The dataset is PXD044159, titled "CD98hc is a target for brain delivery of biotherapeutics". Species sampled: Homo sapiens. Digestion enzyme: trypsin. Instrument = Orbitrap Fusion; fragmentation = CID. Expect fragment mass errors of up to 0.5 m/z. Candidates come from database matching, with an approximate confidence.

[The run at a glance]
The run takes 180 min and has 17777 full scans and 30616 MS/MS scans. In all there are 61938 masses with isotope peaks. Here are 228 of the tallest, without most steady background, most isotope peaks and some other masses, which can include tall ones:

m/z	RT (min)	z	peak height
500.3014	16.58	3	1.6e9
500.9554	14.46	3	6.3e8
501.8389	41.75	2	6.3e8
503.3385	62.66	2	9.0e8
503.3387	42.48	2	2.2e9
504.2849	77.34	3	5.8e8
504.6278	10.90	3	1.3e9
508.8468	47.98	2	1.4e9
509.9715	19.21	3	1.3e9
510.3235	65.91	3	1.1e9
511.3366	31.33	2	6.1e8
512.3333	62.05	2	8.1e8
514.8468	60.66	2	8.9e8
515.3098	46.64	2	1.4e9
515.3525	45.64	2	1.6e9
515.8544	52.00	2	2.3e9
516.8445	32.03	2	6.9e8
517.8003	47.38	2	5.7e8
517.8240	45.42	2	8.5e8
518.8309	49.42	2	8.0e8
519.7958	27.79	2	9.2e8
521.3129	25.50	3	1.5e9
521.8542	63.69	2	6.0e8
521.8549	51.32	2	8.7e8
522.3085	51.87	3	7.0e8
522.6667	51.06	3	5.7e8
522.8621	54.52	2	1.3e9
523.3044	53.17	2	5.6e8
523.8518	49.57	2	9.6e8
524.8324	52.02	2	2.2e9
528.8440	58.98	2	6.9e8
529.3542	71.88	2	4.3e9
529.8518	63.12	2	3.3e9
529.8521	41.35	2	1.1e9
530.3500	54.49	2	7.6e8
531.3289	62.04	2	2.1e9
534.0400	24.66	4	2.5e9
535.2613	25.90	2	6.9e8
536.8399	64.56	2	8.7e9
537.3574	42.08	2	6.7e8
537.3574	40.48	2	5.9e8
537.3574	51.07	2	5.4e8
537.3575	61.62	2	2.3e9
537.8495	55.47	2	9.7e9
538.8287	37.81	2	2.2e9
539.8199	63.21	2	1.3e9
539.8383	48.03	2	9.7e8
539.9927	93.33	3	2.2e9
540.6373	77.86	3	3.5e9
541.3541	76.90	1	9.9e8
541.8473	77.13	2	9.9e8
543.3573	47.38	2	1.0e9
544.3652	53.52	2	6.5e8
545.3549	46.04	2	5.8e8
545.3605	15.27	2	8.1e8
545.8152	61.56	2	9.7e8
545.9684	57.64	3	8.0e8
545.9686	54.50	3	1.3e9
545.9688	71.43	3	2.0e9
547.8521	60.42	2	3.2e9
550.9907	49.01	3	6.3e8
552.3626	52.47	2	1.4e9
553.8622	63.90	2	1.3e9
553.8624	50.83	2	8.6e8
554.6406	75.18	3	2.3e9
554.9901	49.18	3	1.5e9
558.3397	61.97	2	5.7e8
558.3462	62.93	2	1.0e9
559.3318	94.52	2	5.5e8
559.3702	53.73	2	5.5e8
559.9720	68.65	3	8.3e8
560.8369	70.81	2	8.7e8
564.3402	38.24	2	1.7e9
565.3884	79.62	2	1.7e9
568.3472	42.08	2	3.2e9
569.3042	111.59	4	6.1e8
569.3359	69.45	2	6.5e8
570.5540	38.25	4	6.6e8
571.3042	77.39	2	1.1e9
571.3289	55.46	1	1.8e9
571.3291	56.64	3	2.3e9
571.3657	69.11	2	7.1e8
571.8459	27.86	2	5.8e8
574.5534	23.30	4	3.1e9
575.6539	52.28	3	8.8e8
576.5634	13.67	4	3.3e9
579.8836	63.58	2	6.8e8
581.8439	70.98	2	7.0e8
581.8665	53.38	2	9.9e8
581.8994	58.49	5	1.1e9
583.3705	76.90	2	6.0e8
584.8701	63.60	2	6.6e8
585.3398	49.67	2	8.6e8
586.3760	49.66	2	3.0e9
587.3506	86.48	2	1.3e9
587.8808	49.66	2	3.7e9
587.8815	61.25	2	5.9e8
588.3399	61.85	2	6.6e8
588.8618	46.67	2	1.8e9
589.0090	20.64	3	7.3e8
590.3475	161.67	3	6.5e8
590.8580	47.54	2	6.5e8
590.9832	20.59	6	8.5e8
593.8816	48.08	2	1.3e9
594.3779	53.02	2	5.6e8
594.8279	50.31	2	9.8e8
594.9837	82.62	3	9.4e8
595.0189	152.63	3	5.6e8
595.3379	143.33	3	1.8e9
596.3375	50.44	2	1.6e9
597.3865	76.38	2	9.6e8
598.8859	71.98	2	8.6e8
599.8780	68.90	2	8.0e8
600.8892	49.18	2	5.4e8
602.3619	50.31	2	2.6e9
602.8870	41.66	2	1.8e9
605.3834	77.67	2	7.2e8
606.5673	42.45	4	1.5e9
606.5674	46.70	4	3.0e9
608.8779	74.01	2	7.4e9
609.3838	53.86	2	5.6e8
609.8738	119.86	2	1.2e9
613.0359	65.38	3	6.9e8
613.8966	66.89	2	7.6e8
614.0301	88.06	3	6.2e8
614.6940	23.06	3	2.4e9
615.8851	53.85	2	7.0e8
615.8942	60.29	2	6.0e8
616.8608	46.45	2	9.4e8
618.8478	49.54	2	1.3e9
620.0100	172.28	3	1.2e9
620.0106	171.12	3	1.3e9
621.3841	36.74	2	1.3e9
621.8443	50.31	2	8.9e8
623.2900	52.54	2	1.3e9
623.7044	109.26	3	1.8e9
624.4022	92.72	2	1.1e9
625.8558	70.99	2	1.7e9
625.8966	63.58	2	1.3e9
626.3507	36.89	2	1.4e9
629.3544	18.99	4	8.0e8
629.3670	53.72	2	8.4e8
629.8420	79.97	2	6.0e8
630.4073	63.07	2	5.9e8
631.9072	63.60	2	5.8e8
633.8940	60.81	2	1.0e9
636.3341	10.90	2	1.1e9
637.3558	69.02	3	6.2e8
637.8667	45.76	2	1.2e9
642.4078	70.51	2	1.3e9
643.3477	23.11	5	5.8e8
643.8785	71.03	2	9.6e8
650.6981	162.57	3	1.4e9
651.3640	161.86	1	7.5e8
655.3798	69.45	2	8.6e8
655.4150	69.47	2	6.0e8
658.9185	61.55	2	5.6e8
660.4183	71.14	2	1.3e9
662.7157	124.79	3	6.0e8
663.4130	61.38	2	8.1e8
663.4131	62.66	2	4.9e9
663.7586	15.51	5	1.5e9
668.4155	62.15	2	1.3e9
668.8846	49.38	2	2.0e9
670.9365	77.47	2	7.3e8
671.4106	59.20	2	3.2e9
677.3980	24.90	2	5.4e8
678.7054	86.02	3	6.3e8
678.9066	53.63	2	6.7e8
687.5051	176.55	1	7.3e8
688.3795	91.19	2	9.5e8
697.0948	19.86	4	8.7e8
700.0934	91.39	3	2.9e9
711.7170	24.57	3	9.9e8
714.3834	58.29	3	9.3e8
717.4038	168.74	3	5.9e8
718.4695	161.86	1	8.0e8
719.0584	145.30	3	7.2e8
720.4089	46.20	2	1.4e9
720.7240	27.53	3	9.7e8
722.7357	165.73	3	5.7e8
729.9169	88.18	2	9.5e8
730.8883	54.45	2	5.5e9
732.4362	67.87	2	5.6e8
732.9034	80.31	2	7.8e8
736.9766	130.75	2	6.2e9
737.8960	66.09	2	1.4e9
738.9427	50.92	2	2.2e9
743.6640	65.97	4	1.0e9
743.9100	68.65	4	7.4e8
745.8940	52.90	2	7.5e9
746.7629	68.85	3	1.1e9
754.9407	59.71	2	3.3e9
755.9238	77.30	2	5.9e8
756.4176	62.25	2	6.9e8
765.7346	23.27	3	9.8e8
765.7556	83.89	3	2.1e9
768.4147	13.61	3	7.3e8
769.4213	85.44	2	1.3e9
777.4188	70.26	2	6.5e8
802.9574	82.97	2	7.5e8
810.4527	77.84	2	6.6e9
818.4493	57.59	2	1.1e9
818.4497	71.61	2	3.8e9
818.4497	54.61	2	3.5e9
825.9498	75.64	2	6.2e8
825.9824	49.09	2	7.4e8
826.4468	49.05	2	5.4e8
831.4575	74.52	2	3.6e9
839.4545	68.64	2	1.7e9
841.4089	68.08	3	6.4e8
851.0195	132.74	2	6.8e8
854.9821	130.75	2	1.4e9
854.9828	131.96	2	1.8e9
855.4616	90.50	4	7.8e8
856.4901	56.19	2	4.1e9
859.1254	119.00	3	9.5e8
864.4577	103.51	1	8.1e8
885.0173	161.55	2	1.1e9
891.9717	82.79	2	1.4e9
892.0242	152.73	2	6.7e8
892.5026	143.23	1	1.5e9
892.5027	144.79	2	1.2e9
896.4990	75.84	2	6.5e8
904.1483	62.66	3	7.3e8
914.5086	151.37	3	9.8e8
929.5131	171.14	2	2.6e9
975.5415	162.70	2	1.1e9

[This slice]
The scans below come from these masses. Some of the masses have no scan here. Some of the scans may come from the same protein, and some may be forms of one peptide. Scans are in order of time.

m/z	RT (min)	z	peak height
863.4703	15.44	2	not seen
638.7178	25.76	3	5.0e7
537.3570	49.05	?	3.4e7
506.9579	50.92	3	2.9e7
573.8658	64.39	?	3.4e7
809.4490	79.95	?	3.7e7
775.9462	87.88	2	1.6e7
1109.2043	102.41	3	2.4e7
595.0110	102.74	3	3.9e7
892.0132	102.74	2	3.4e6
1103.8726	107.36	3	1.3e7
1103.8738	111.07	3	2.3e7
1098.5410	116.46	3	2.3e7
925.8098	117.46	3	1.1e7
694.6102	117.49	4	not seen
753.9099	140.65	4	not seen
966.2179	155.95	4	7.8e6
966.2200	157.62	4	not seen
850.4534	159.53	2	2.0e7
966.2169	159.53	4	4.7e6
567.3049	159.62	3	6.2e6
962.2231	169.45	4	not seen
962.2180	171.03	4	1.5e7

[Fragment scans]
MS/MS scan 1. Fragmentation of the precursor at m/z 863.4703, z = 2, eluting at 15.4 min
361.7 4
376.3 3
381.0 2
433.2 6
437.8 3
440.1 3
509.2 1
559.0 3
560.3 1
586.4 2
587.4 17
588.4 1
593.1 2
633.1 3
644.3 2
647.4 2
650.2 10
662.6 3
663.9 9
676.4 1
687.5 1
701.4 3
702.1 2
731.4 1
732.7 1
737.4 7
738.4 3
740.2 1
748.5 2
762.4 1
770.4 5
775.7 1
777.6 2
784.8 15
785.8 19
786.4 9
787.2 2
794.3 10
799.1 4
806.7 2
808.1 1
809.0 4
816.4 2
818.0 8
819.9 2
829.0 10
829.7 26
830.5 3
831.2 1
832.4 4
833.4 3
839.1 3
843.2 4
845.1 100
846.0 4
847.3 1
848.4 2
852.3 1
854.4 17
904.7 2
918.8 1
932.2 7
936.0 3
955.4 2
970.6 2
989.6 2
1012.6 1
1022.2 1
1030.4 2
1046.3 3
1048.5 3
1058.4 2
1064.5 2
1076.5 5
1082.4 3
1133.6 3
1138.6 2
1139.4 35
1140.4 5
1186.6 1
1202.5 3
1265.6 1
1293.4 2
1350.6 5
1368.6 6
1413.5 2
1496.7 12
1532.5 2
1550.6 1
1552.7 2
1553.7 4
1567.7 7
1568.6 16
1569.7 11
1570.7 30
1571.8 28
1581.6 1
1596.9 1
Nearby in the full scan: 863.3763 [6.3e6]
What it could be:
  [+229.1629]-K[+229.1629]GGC[+57.0215]AGSGC[+57.0215]GK[+229.1629] - confident
Protein: Collagen alpha-1(IV) chain (COL4A1, P02462)
Identified fragments: y1 376.3; y2 433.2; y4 650.2; y5 737.4; y6 794.3; y9 1082.4; y10 1139.4; b1 587.4; b3 701.4; b7 1076.5; b8 1133.6; b10 1350.6; y7-17 848.4; a7 1048.5; precursor-18^2 854.4; b1 isotope 588.4; y5 isotope 738.4; y10 isotope 1140.4

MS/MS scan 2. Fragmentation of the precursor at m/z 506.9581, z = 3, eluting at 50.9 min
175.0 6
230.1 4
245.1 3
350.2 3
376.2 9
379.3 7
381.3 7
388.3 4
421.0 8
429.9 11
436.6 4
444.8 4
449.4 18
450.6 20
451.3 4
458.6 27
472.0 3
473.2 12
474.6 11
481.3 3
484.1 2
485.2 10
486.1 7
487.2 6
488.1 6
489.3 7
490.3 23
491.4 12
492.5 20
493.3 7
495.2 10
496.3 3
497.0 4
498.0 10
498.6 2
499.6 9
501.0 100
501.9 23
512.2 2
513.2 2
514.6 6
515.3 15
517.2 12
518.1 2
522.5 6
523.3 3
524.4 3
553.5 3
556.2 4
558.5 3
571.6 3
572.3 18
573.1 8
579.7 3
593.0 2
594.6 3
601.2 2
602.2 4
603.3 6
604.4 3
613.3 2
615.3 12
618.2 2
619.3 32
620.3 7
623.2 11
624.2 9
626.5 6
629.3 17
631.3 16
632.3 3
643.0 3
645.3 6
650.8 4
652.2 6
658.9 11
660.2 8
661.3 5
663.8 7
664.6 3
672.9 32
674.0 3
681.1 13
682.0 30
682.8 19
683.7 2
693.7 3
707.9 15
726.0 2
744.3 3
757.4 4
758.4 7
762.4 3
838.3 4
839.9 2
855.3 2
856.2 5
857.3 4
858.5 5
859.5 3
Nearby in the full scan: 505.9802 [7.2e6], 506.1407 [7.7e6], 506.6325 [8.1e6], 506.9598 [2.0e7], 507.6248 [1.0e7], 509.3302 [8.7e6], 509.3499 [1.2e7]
What it could be:
  [+229.1629]-TGENIRPFISR - confident
Protein: Collagen alpha-1(IV) chain (COL4A1, P02462)
Identified fragments: y1 175.0; y5 619.3; b3 517.2; b4 631.3; b5 744.3; b6^2 450.6; b7^2 499.6; b8^2 573.1; b9^2 629.3; b10^2 672.9; b7-18^2 490.3; precursor-18^3 501.0; b3 isotope 518.1; y5 isotope 620.3; b4 isotope 632.3

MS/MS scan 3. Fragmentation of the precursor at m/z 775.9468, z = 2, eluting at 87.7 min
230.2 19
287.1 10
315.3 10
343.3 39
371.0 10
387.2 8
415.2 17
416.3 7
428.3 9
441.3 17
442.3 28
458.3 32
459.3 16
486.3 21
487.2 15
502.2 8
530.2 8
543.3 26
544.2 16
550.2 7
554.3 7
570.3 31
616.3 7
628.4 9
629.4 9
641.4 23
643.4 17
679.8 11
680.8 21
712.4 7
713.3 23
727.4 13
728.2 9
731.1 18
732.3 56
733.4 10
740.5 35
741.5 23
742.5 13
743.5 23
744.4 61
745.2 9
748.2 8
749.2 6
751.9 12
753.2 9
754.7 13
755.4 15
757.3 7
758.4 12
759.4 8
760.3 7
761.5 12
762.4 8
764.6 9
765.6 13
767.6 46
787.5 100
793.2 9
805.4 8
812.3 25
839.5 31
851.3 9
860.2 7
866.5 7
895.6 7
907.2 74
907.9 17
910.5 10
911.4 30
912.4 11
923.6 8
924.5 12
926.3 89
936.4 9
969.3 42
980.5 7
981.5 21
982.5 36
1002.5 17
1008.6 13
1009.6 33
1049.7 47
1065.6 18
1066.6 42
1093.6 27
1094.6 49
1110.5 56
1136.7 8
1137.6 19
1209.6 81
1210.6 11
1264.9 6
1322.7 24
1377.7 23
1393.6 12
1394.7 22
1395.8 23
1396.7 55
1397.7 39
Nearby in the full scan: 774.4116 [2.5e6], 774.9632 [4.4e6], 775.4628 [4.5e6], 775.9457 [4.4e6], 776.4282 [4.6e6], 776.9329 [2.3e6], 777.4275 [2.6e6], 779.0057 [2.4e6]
What it could be:
  [+229.1629]-GQAGPP[+15.9949]GIGIP[+15.9949]GLR - unlikely
Protein: Collagen alpha-1(IV) chain (COL4A1, P02462), if the peptide is right
Identified fragments: y6 628.4; y9 911.4; y10 1008.6; y11 1065.6; y12 1136.7; b1 287.1; b2 415.2; b3 486.3; b4 543.3; b6 753.2; b8 923.6; b9 980.5; b10 1093.6; y4-17 441.3; y5-17 554.3; a2 387.2; y4 or a3 458.3; y9 isotope 912.4

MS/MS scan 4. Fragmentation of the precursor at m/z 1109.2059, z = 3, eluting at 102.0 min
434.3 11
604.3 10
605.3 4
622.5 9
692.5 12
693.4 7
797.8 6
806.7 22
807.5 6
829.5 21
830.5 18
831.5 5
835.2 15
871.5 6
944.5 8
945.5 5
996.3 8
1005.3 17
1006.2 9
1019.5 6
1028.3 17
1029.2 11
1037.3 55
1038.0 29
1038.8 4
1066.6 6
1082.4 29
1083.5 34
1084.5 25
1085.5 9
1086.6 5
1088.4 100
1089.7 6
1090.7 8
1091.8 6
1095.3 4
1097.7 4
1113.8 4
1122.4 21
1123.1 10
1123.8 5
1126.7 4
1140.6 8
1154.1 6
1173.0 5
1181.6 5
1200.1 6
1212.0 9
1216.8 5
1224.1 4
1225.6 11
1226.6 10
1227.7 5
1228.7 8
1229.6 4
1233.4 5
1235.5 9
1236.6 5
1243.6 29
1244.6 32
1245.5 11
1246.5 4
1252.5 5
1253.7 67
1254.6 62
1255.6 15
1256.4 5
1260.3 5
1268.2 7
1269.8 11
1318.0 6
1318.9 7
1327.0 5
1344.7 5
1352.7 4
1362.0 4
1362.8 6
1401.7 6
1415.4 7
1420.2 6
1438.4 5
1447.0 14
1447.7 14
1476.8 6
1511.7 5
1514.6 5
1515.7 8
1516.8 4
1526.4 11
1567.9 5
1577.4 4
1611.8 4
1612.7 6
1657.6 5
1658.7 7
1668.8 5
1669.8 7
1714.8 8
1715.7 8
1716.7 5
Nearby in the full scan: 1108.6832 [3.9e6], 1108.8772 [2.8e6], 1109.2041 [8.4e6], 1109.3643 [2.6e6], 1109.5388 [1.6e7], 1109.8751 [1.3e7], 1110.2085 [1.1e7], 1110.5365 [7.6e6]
What it could be:
  [+229.1629]-GFP[+15.9949]GPP[+15.9949]GPDGLP[+15.9949]GSM[+15.9949]GPP[+15.9949]GTP[+15.9949]SVDHGFLVTR - likely
Protein: Collagen alpha-1(IV) chain (COL4A1, P02462), if the peptide is right
Identified fragments: y6 692.5; y7 829.5; y8 944.5; y11 1243.6; y11^2 622.5; y12 1344.7; y13 1401.7; y15 1611.8; y15^2 806.7; y16 1668.8; y16^2 835.2; y20^2 1037.3; y29^2 1447.0; b2 434.3; b4 604.3; b7 871.5; b9 1083.5; b10 1140.6; b11 1253.7; b16 1714.8; y22^2 or b10-18 1122.4; y11-18 or a11 1225.6; b4 isotope 605.3; y6 isotope 693.4; y8 isotope 945.5; b9 isotope 1084.5; b11 isotope 1254.6; y16 isotope 1669.8; b16 isotope 1715.7

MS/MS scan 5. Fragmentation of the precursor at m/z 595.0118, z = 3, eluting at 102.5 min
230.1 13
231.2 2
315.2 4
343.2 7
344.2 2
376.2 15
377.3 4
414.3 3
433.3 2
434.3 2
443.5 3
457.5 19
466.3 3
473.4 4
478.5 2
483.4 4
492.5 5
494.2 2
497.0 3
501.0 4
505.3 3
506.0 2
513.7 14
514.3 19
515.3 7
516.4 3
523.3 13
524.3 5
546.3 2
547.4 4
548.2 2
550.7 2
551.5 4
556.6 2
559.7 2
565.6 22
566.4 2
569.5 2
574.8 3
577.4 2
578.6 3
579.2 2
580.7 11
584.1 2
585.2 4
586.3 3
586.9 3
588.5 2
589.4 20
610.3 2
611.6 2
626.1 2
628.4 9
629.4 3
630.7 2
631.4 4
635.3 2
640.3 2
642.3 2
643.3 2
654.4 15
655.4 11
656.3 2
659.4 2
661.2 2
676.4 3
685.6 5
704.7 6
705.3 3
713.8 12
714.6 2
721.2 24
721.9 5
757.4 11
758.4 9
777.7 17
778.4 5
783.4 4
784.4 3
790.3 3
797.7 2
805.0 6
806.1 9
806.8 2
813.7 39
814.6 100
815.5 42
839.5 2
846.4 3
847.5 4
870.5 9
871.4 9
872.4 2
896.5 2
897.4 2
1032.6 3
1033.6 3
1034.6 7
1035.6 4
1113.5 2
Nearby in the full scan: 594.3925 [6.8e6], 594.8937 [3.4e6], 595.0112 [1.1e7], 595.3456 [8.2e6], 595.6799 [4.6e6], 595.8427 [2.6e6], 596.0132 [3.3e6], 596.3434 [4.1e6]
What it could be:
  [+229.1629]-LATIERSEMFK[+229.1629] - confident
Protein: Collagen alpha-1(IV) chain (COL4A1, P02462)
Identified fragments: y1 376.2; y2 523.3; y3 654.4; y4 783.4; y5 870.5; y6^2 513.7; y10^2 721.2; b1 343.2; b2 414.3; b4 628.4; b5 757.4; b8^2 565.6; a1 315.2; b6^2 or y9^3 457.5; y1 isotope 377.3; y2 isotope 524.3; b4 isotope 629.4

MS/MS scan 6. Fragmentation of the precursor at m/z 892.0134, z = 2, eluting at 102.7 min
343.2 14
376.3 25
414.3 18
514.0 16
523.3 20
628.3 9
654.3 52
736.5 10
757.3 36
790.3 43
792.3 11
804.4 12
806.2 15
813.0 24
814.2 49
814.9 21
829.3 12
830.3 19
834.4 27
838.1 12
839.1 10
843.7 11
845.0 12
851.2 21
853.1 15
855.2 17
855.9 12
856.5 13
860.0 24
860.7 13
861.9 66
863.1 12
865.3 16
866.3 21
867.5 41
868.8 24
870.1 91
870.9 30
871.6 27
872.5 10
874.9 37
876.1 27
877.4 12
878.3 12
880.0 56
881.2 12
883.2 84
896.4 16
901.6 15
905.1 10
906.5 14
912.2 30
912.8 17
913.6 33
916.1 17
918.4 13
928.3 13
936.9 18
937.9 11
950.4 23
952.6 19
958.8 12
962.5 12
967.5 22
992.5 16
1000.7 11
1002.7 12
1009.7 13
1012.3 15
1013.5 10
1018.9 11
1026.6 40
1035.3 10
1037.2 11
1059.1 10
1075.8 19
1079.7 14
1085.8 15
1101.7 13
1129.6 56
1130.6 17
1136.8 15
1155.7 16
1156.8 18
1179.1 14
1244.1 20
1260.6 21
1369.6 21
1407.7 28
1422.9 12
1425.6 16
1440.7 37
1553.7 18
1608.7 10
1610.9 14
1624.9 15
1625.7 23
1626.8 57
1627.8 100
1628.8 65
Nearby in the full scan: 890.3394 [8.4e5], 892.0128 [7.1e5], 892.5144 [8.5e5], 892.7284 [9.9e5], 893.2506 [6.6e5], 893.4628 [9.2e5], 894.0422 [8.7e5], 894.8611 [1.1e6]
The same neutral mass as scan 5, at another charge and at about the same time. The peaks in common include that scan's b2, b4, b5, y1, y2, y3, y5 and y6^2.
What it could be:
  [+229.1629]-LATIERSEMFK[+229.1629] - confident
Protein: Collagen alpha-1(IV) chain (COL4A1, P02462)
Identified fragments: y1 376.3; y2 523.3; y3 654.3; y5 870.1; y6 1026.6; y6^2 514.0; y7 1155.7; y9 1369.6; y10 1440.7; b1 343.2; b2 414.3; b4 628.3; b5 757.3; b6 913.6; b7 1000.7; b8 1129.6; b9 1260.6; b10 1407.7; precursor-18^2 883.2; b8 isotope 1130.6

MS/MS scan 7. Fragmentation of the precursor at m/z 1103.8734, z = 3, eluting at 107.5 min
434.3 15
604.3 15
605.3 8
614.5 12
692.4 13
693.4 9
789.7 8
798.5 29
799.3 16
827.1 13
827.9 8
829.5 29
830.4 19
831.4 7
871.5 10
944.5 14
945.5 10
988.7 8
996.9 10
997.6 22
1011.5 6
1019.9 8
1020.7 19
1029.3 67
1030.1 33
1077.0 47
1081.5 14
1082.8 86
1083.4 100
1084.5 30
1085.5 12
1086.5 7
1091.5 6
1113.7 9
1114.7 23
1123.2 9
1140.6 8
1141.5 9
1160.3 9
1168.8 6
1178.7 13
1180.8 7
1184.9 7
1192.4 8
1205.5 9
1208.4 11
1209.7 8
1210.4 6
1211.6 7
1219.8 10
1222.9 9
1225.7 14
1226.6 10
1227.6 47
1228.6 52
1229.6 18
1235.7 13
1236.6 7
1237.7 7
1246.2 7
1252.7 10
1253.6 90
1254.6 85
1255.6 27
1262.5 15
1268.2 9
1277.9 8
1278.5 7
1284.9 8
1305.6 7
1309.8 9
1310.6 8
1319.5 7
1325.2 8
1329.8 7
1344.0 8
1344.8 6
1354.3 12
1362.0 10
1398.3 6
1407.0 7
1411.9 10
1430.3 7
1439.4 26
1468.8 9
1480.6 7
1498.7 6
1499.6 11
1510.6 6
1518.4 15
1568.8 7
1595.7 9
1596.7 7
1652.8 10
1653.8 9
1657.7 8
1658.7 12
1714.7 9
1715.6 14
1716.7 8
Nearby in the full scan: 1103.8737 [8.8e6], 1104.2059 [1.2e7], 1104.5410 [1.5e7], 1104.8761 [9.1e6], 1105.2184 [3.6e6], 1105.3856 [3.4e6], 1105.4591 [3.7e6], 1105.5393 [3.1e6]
What it could be:
  [+229.1629]-GFP[+15.9949]GP[+15.9949]PGPDGLP[+15.9949]GSM[+15.9949]GPP[+15.9949]GTPSVDHGFLVTR - likely
  [+229.1629]-GFPGP[+15.9949]P[+15.9949]GPDGLP[+15.9949]GSM[+15.9949]GPP[+15.9949]GTPSVDHGFLVTR - unlikely
The site of the modification is ambiguous.
Protein: Collagen alpha-1(IV) chain (COL4A1, P02462), if the peptide is right
Identified fragments (first sequence): y6 692.4; y7 829.5; y8 944.5; y11 1227.6; y11^2 614.5; y14 1498.7; y15 1595.7; y15^2 798.5; y16 1652.8; y16^2 827.1; y20^2 1029.3; b2 434.3; b4 604.3; b7 871.5; b9 1083.4; b10 1140.6; b11 1253.6; b14 1510.6; b15 1657.7; b16 1714.7; b25^2 1309.8; b27^2 1411.9; y14-18 1480.6; b21-18^2 1081.5; a11 1225.7; b4 isotope 605.3; y7 isotope 830.4; y8 isotope 945.5; b9 isotope 1084.5; b11 isotope 1254.6; y15 isotope 1596.7; y16 isotope 1653.8

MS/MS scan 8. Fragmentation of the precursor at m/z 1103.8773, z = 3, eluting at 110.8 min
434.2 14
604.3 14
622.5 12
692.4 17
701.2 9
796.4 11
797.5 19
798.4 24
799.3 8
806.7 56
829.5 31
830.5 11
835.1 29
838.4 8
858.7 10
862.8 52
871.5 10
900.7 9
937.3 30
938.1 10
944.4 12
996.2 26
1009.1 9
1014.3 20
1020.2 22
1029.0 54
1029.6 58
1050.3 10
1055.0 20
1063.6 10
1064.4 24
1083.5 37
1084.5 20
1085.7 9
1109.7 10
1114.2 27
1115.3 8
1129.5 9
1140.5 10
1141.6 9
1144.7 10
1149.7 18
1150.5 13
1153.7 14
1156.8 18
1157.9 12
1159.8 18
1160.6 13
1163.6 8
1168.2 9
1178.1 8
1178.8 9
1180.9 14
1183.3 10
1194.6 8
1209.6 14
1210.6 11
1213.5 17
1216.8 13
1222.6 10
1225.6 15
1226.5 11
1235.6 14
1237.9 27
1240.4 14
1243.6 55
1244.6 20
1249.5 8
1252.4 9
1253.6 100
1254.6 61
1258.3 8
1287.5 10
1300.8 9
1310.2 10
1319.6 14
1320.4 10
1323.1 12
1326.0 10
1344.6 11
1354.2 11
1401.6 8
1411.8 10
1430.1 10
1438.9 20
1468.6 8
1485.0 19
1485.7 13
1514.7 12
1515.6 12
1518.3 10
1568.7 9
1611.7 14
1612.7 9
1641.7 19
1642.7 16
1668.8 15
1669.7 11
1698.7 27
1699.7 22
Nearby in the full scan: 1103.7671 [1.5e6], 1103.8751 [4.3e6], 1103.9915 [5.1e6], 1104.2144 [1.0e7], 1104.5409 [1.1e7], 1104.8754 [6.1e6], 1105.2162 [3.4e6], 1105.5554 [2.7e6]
What it could be:
  [+229.1629]-GFP[+15.9949]GPP[+15.9949]GPDGLP[+15.9949]GSMGPP[+15.9949]GTP[+15.9949]SVDHGFLVTR - likely
Protein: Collagen alpha-1(IV) chain (COL4A1, P02462), if the peptide is right
Identified fragments: y6 692.4; y7 829.5; y8 944.4; y11 1243.6; y12 1344.6; y13 1401.6; y14 1514.7; y15 1611.7; y15^2 806.7; y16 1668.8; y16^2 835.1; y17^2 900.7; y20^2 1029.0; y21^2 1085.7; y22^2 1114.2; y29^2 1438.9; b2 434.2; b4 604.3; b7 871.5; b9 1083.5; b10 1140.5; b11 1253.6; b15 1641.7; b16 1698.7; b27^2 1411.8; b30^2 1568.7; b6-18 796.4; b11-18 1235.6; y11-18 or a11 1225.6; y7 isotope 830.5; b9 isotope 1084.5; y11 isotope 1244.6; b11 isotope 1254.6; y14 isotope 1515.6; y15 isotope 1612.7; b15 isotope 1642.7; y16 isotope 1669.7; b16 isotope 1699.7

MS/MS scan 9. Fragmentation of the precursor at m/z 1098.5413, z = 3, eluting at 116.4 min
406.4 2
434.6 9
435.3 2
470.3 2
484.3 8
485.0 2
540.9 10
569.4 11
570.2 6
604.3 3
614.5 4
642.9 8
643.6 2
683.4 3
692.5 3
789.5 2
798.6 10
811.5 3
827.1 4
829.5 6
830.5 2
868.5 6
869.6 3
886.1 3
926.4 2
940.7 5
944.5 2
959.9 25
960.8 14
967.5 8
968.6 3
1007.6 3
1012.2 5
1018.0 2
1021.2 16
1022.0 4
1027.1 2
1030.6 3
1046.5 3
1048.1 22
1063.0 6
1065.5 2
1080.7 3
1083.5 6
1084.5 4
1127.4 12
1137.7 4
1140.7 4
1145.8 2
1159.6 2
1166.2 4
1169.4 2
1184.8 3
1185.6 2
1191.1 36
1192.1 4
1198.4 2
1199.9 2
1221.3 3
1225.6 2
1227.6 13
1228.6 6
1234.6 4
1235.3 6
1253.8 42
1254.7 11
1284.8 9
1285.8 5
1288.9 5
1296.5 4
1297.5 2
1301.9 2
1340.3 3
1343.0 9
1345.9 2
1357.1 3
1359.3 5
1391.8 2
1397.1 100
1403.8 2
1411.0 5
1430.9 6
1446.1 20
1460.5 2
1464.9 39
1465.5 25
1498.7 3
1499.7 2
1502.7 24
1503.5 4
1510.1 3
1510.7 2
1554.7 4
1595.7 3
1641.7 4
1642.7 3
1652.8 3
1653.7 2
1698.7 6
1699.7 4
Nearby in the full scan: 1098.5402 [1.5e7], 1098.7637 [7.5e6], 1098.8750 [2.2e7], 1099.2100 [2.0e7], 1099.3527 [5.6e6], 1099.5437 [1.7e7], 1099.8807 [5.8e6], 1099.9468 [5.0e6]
What it could be:
  [+229.1629]-GFP[+15.9949]GPP[+15.9949]GPDGLP[+15.9949]GSMGPP[+15.9949]GTPSVDHGFLVTR - likely
  [+229.1629]-GFP[+15.9949]GP[+15.9949]PGPDGLP[+15.9949]GSMGPP[+15.9949]GTPSVDHGFLVTR - unlikely
The site of the modification is ambiguous.
Protein: Collagen alpha-1(IV) chain (COL4A1, P02462), if the peptide is right
Identified fragments (first sequence): y6 692.5; y7 829.5; y11 1227.6; y15^2 798.6; y16^2 827.1; y20^2 1021.2; y27^2 1345.9; y29^2 1430.9; b2 434.6; b4 604.3; b9 1083.5; b10 1140.7; b11 1253.8; b25^2 1301.9; b27^2 1403.8; b28^2 1460.5; b29^2 1510.1; y7 isotope 830.5; b9 isotope 1084.5; y11 isotope 1228.6; b11 isotope 1254.7

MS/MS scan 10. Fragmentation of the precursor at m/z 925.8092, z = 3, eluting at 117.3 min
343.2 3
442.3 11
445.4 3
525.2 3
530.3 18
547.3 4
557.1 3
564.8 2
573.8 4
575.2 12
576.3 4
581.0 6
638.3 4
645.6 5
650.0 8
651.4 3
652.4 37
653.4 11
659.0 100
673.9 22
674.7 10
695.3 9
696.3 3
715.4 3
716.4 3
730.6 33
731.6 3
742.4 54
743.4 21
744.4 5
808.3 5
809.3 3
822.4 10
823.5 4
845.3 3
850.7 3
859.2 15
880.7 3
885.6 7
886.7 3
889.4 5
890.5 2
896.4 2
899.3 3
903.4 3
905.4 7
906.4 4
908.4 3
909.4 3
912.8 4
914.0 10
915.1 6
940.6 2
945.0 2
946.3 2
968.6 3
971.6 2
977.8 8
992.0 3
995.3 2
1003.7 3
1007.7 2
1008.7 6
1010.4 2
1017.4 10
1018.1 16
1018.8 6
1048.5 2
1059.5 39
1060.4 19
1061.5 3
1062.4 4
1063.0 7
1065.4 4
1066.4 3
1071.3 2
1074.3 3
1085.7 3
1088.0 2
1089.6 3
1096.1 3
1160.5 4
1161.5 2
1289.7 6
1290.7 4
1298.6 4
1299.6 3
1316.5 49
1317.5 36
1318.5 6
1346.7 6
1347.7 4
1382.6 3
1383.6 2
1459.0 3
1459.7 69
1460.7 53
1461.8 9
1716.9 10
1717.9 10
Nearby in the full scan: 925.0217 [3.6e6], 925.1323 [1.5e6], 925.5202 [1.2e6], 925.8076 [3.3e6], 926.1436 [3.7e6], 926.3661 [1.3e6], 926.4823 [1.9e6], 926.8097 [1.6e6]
What it could be:
  [+229.1629]-IVPLP[+15.9949]GPP[+15.9949]GAEGLP[+15.9949]GSP[+15.9949]GFP[+15.9949]GPQGDR - likely
Protein: Collagen alpha-1(IV) chain (COL4A1, P02462), if the peptide is right
Identified fragments: y7 742.4; y8 889.4; y10 1059.5; y10^2 530.3; y11^2 573.8; y13 1316.5; y13^2 659.0; y14^2 715.4; y16^2 808.3; y22^2 1062.4; b1 343.2; b2 442.3; b4 652.4; b6 822.4; b9 1089.6; b11 1289.7; b12 1346.7; b12^2 673.9; b13 1459.7; b13^2 730.6; b16 1716.9; b16^2 859.2; b19^2 1017.4; y13-18 1298.6; b4 isotope 653.4; y7 isotope 743.4; b6 isotope 823.5; y8 isotope 890.5; y10 isotope 1060.4; b11 isotope 1290.7; y13 isotope 1317.5; b12 isotope 1347.7; b13 isotope 1460.7; b16 isotope 1717.9

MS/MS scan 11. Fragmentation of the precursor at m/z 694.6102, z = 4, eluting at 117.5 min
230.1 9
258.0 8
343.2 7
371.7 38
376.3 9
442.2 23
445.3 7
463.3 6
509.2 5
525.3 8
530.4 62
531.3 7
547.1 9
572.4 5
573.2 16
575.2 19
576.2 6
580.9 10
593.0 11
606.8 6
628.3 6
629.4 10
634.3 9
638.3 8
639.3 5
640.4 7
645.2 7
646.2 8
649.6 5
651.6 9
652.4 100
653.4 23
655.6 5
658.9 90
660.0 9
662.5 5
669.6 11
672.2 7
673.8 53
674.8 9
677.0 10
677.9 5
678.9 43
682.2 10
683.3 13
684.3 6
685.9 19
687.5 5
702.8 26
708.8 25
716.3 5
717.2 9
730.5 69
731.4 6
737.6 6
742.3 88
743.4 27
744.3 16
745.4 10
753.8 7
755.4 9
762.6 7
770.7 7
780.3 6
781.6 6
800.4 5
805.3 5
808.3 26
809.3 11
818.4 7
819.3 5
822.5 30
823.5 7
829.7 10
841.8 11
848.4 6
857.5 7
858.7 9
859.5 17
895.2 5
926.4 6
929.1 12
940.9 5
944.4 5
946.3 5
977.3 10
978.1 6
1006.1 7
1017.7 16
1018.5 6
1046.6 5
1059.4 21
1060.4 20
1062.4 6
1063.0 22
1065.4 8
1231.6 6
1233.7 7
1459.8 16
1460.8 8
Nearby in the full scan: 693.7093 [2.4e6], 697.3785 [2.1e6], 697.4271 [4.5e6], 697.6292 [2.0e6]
What it could be:
  [+229.1629]-IVPLP[+15.9949]GPP[+15.9949]GAEGLP[+15.9949]GSP[+15.9949]GFP[+15.9949]GPQGDR - likely
Protein: Collagen alpha-1(IV) chain (COL4A1, P02462), if the peptide is right
Identified fragments: y6 629.4; y7 742.3; y7^2 371.7; y8^2 445.3; y9 946.3; y10 1059.4; y10^2 530.4; y13^2 658.9; y16^2 808.3; y19^2 929.1; y20^2 977.3; y21^2 1006.1; y22^2 1062.4; b1 343.2; b2 442.2; b4 652.4; b6 822.5; b10^2 580.9; b12^2 673.8; b13 1459.8; b13^2 730.5; b19^2 1017.7; b4-18 634.3; b4 isotope 653.4; y7 isotope 743.4; b6 isotope 823.5; b13 isotope 1460.8

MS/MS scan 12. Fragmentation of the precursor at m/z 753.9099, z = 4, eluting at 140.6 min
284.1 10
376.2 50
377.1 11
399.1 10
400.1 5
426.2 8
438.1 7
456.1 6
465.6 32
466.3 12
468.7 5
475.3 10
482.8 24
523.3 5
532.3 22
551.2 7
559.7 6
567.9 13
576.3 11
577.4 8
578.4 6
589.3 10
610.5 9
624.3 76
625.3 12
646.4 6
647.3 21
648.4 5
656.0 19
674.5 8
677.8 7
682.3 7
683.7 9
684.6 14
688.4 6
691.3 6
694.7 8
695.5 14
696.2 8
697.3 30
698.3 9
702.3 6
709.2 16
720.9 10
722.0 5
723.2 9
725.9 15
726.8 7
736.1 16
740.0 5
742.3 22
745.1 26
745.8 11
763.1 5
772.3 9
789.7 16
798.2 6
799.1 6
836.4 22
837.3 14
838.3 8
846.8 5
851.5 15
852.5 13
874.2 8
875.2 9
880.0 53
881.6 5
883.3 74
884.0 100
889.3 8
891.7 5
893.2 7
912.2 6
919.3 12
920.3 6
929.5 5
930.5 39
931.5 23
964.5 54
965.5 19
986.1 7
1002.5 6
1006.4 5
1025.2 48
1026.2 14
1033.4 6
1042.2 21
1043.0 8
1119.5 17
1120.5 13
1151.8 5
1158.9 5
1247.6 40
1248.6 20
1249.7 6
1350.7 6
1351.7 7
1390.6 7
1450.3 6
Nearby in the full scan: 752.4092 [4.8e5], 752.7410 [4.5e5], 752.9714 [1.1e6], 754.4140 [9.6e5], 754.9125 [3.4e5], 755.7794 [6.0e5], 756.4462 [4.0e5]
What it could be:
  [+229.1629]-GPQGQPGLP[+15.9949]GLP[+15.9949]GPMGPP[+15.9949]GLP[+15.9949]GIDGVK[+229.1629] - likely
Protein: Collagen alpha-1(IV) chain (COL4A1, P02462), if the peptide is right
Identified fragments: y1 376.2; y2 475.3; y3 532.3; y4 647.3; y7 930.5; y7^2 465.6; y11^2 656.0; y12^2 684.6; y16^2 883.3; y19^2 1025.2; b5 697.3; b7 851.5; b8 964.5; b10^2 567.9; b11 1247.6; b11^2 624.3; b13^2 709.2; b20^2 1042.2; y5-18 742.3; y12-17 1350.7; y1 isotope 377.1; y4 isotope 648.4; b5 isotope 698.3; y7 isotope 931.5; b8 isotope 965.5; b11 isotope 1248.6; y12-17 isotope 1351.7

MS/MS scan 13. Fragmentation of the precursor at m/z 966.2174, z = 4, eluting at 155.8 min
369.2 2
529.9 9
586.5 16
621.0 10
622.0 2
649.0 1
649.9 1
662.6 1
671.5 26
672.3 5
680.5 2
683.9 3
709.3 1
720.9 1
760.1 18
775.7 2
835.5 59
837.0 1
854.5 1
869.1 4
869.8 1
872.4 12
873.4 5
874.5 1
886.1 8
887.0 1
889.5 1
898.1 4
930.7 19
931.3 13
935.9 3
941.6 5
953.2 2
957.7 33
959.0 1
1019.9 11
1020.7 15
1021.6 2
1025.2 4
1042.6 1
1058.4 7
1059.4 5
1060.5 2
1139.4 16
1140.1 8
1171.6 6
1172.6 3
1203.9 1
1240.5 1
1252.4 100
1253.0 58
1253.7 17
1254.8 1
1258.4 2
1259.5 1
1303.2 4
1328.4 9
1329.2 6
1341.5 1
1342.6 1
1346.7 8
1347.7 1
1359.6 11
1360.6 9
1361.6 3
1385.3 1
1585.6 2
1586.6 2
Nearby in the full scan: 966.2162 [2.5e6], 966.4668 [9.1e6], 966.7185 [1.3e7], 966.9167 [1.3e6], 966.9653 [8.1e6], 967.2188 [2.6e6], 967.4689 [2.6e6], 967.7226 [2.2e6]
What it could be: no peptide assigned

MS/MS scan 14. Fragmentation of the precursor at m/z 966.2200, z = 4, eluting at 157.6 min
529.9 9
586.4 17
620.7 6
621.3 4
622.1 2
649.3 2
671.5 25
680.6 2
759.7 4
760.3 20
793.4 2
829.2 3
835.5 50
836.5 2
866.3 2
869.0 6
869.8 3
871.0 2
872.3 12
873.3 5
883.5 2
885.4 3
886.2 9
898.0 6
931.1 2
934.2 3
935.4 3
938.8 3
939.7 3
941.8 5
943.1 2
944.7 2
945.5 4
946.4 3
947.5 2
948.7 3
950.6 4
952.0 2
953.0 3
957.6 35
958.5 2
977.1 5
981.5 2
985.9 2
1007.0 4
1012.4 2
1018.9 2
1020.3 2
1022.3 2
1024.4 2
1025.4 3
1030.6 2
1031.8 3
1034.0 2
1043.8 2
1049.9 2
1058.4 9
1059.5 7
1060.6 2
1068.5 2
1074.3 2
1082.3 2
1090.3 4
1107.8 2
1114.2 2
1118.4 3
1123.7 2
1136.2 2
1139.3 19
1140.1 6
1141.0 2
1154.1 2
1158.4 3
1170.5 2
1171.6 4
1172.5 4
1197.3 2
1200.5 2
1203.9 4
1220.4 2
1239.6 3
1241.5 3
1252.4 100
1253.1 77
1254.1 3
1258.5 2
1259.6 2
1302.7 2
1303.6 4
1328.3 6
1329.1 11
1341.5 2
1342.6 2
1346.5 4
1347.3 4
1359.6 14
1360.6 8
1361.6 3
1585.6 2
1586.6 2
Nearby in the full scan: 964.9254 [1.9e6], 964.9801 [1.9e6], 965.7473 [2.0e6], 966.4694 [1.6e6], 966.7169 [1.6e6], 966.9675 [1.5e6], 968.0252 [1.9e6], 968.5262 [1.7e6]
What it could be: not identified

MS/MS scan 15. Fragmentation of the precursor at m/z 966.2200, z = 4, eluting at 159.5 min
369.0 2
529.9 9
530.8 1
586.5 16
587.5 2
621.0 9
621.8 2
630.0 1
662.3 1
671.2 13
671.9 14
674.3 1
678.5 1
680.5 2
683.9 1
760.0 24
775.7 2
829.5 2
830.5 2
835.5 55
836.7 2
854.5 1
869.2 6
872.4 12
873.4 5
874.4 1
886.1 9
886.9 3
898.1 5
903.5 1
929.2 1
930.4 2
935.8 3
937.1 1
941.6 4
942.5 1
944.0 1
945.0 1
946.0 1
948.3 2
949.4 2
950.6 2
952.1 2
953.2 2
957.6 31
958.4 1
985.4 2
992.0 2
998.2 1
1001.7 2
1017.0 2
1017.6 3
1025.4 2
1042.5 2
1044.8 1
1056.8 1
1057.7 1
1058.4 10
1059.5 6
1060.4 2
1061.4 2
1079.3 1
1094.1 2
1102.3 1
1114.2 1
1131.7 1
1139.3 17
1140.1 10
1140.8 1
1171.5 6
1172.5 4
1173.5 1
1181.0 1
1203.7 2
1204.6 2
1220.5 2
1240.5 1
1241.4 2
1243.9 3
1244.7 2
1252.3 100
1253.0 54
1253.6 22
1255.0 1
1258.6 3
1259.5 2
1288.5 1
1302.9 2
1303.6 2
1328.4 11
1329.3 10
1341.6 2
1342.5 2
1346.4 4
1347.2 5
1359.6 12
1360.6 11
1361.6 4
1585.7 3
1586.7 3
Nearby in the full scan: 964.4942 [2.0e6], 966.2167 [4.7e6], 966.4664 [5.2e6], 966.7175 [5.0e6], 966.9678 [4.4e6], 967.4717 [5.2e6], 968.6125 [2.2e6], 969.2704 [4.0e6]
What it could be: no reliable match

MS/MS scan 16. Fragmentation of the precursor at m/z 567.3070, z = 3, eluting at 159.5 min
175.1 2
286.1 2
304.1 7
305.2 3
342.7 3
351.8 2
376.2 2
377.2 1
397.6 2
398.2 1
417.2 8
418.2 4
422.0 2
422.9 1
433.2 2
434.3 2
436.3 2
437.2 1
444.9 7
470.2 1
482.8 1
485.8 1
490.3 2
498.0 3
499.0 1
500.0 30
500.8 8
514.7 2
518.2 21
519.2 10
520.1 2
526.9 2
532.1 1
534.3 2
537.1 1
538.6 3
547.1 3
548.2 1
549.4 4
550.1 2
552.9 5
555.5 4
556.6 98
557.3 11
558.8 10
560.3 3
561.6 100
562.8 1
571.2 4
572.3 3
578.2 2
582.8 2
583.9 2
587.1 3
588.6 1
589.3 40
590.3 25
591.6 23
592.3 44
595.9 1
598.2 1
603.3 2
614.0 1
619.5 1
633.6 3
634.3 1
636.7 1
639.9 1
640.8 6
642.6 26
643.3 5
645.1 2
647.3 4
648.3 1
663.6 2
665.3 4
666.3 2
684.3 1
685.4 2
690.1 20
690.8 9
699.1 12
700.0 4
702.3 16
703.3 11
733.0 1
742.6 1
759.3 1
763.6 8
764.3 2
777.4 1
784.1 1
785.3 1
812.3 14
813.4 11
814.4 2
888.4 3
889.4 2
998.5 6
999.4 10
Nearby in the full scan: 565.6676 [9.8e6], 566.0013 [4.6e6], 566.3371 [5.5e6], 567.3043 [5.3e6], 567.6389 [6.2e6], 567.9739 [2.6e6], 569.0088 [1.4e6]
What it could be:
  [+229.1629]-NAYSFWLATIER - confident
Protein: Collagen alpha-1(IV) chain (COL4A1, P02462)
Identified fragments: y1 175.1; y2 304.1; y3 417.2; y4 518.2; y5 589.3; y6 702.3; y7 888.4; y7^2 444.9; y10^2 643.3; b3 578.2; b4 665.3; b5 812.3; b6 998.5; b6^2 500.0; b7^2 556.6; b8^2 592.3; b10^2 699.1; y5-18 571.2; y6-18^2 342.7; b3-18 560.3; b4-18 647.3; b10-18^2 690.1; y4 isotope 519.2; b4-18 isotope 648.3; b4 isotope 666.3

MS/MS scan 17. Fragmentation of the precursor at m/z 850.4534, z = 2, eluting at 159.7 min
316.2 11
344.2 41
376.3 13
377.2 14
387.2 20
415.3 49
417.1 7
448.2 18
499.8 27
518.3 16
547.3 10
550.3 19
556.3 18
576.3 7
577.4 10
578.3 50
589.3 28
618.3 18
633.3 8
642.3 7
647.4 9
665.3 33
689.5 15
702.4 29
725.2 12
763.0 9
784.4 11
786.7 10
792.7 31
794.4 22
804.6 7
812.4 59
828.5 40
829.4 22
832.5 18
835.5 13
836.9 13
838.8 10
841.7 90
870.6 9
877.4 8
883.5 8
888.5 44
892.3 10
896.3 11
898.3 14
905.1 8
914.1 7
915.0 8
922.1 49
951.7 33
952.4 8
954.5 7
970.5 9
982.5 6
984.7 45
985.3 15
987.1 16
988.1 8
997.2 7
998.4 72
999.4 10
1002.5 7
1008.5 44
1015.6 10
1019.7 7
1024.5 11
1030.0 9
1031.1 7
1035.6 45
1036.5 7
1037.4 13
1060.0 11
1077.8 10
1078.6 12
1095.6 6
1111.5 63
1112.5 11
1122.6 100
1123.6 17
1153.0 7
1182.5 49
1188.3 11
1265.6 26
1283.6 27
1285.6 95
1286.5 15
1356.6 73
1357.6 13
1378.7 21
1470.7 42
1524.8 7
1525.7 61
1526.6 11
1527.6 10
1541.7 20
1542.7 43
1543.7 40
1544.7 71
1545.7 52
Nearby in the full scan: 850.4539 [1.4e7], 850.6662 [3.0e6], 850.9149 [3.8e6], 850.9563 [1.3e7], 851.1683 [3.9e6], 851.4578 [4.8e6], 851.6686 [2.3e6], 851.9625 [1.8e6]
Same neutral mass as scan 16, in a different charge state and at about the same time. Recurring here: that scan's b4, b5, b6, y3, y4, y5, y6 and y7.
What it could be:
  [+229.1629]-NAYSFWLATIER - confident
Protein: Collagen alpha-1(IV) chain (COL4A1, P02462)
Identified fragments: y3 417.1; y4 518.3; y5 589.3; y6 702.4; y7 888.5; y8 1035.6; y9 1122.6; y10 1285.6; y11 1356.6; b1 344.2; b2 415.3; b3 578.3; b4 665.3; b5 812.4; b6 998.4; b7 1111.5; b8 1182.5; b9 1283.6; b11 1525.7; b4-18 647.4; b5-18 794.4; b9-18 1265.6; b10-18 1378.7; a1 316.2; a2 387.2; a3 550.3; a5 784.4; a6 970.5; precursor-18^2 841.7; b6 isotope 999.4; y8 isotope 1036.5; b7 isotope 1112.5; y9 isotope 1123.6; y10 isotope 1286.5; y11 isotope 1357.6; b11 isotope 1526.6

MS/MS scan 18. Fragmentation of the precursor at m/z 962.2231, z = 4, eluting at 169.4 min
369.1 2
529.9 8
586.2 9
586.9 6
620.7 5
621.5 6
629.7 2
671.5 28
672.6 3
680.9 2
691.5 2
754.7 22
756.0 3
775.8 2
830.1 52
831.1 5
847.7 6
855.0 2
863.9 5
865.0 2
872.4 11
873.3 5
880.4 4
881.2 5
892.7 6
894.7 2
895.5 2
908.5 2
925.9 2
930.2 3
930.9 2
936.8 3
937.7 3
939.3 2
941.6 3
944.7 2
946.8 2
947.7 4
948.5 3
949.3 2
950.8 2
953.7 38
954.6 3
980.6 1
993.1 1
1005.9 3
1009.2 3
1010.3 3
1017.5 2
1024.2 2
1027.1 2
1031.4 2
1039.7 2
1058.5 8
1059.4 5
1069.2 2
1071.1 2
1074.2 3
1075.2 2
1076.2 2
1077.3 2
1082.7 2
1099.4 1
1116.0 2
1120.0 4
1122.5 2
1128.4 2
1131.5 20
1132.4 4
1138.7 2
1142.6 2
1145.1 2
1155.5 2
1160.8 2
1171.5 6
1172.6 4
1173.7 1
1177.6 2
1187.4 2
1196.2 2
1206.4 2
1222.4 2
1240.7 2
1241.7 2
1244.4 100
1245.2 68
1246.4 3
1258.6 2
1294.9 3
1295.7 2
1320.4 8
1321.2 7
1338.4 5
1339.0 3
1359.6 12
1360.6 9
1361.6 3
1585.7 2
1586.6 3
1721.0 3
What it could be:
  [+229.1629]-NDYSYWLSTPEPM[+15.9949]PMSMAPITGENIRPFISR - possible
  [+229.1629]-NDYSYWLSTPEPMPM[+15.9949]SMAPITGENIRPFISR - unlikely
  [+229.1629]-NDYSYWLSTPEPMPMSM[+15.9949]APITGENIRPFISR - unlikely
The site of the modification is ambiguous.
Protein: Collagen alpha-1(IV) chain (COL4A1, P02462)
Identified fragments (first sequence): y18^2 1009.2; y20^3 754.7; y22^2 1244.4; y22^3 830.1; b5 872.4; b6 1058.5; b7 1171.5; b7^2 586.2; b8 1258.6; b9 1359.6; b17^2 1138.7; b9-18^2 671.5; y9 or y20^2 1131.5; b5 isotope 873.3; b6 isotope 1059.4; b7 isotope 1172.6; b9 isotope 1360.6

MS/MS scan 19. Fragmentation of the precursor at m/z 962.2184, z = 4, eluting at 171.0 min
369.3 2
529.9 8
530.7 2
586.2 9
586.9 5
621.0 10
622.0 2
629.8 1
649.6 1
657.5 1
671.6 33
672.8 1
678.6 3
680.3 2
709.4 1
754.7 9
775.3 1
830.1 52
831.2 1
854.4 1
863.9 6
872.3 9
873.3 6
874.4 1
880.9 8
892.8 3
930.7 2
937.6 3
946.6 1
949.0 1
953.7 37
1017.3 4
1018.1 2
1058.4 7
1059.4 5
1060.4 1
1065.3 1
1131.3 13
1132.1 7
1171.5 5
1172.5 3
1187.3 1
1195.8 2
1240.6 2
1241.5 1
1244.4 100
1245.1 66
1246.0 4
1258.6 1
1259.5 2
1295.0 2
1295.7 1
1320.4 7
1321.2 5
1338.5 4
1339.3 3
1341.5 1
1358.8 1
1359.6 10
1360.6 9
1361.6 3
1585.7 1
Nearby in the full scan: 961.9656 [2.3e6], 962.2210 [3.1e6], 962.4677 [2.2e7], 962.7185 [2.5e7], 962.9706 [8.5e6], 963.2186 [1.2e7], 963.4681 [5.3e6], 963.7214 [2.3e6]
What it could be:
  [+229.1629]-NDYSYWLSTPEPMPMSM[+15.9949]APITGENIRPFISR - possible
  [+229.1629]-NDYSYWLSTPEPMPM[+15.9949]SMAPITGENIRPFISR - unlikely
  [+229.1629]-NDYSYWLSTPEPM[+15.9949]PMSMAPITGENIRPFISR - unlikely
The site of the modification is ambiguous.
Protein: Collagen alpha-1(IV) chain (COL4A1, P02462)
Identified fragments (first sequence): y18^2 1017.3; y18^3 678.6; y20^2 1131.3; y20^3 754.7; y22^2 1244.4; y22^3 830.1; b5 872.3; b6 1058.4; b6^2 529.9; b7 1171.5; b7^2 586.2; b8 1258.6; b9 1359.6; b8-18^2 621.0; b5 isotope 873.3; b6 isotope 1059.4; b7 isotope 1172.5; b9 isotope 1360.6

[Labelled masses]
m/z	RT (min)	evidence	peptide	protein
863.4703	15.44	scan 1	[+229.1629]-K[+229.1629]GGC[+57.0215]AGSGC[+57.0215]GK[+229.1629]	COL4A1
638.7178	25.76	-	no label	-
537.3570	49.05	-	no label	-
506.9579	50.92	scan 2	[+229.1629]-TGENIRPFISR	COL4A1
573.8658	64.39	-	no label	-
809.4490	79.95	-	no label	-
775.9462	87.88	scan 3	[+229.1629]-GQAGPP[+15.9949]GIGIP[+15.9949]GLR (only a guess)	COL4A1, if the peptide is right
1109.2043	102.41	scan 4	[+229.1629]-GFP[+15.9949]GPP[+15.9949]GPDGLP[+15.9949]GSM[+15.9949]GPP[+15.9949]GTP[+15.9949]SVDHGFLVTR (uncertain)	COL4A1, if the peptide is right
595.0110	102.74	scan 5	[+229.1629]-LATIERSEMFK[+229.1629]	COL4A1
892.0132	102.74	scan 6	[+229.1629]-LATIERSEMFK[+229.1629]	COL4A1
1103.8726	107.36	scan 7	[+229.1629]-GFP[+15.9949]GP[+15.9949]PGPDGLP[+15.9949]GSM[+15.9949]GPP[+15.9949]GTPSVDHGFLVTR (uncertain)	COL4A1, if the peptide is right
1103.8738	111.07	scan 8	[+229.1629]-GFP[+15.9949]GPP[+15.9949]GPDGLP[+15.9949]GSMGPP[+15.9949]GTP[+15.9949]SVDHGFLVTR (uncertain)	COL4A1, if the peptide is right
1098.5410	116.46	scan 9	[+229.1629]-GFP[+15.9949]GPP[+15.9949]GPDGLP[+15.9949]GSMGPP[+15.9949]GTPSVDHGFLVTR (uncertain)	COL4A1, if the peptide is right
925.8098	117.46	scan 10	[+229.1629]-IVPLP[+15.9949]GPP[+15.9949]GAEGLP[+15.9949]GSP[+15.9949]GFP[+15.9949]GPQGDR (uncertain)	COL4A1, if the peptide is right
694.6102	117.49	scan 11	[+229.1629]-IVPLP[+15.9949]GPP[+15.9949]GAEGLP[+15.9949]GSP[+15.9949]GFP[+15.9949]GPQGDR (uncertain)	COL4A1, if the peptide is right
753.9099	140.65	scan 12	[+229.1629]-GPQGQPGLP[+15.9949]GLP[+15.9949]GPMGPP[+15.9949]GLP[+15.9949]GIDGVK[+229.1629] (uncertain)	COL4A1, if the peptide is right
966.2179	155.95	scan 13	no label	-
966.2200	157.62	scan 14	no label	-
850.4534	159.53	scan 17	[+229.1629]-NAYSFWLATIER	COL4A1
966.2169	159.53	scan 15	no label	-
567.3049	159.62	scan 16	[+229.1629]-NAYSFWLATIER	COL4A1
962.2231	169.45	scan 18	[+229.1629]-NDYSYWLSTPEPM[+15.9949]PMSMAPITGENIRPFISR (site uncertain)	COL4A1
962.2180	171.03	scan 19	[+229.1629]-NDYSYWLSTPEPMPMSM[+15.9949]APITGENIRPFISR (site uncertain)	COL4A1

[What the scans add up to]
- Scans 1, 2, 5, 6, 16, 17, 18 and 19: 5 peptides of Collagen alpha-1(IV) chain (COL4A1, P02462). These scans cover residues 28-38, 1517-1547 and 1627-1643 of its 1669 residues. Scans 3, 4, 7, 8, 9, 10, 11 and 12 may belong here too.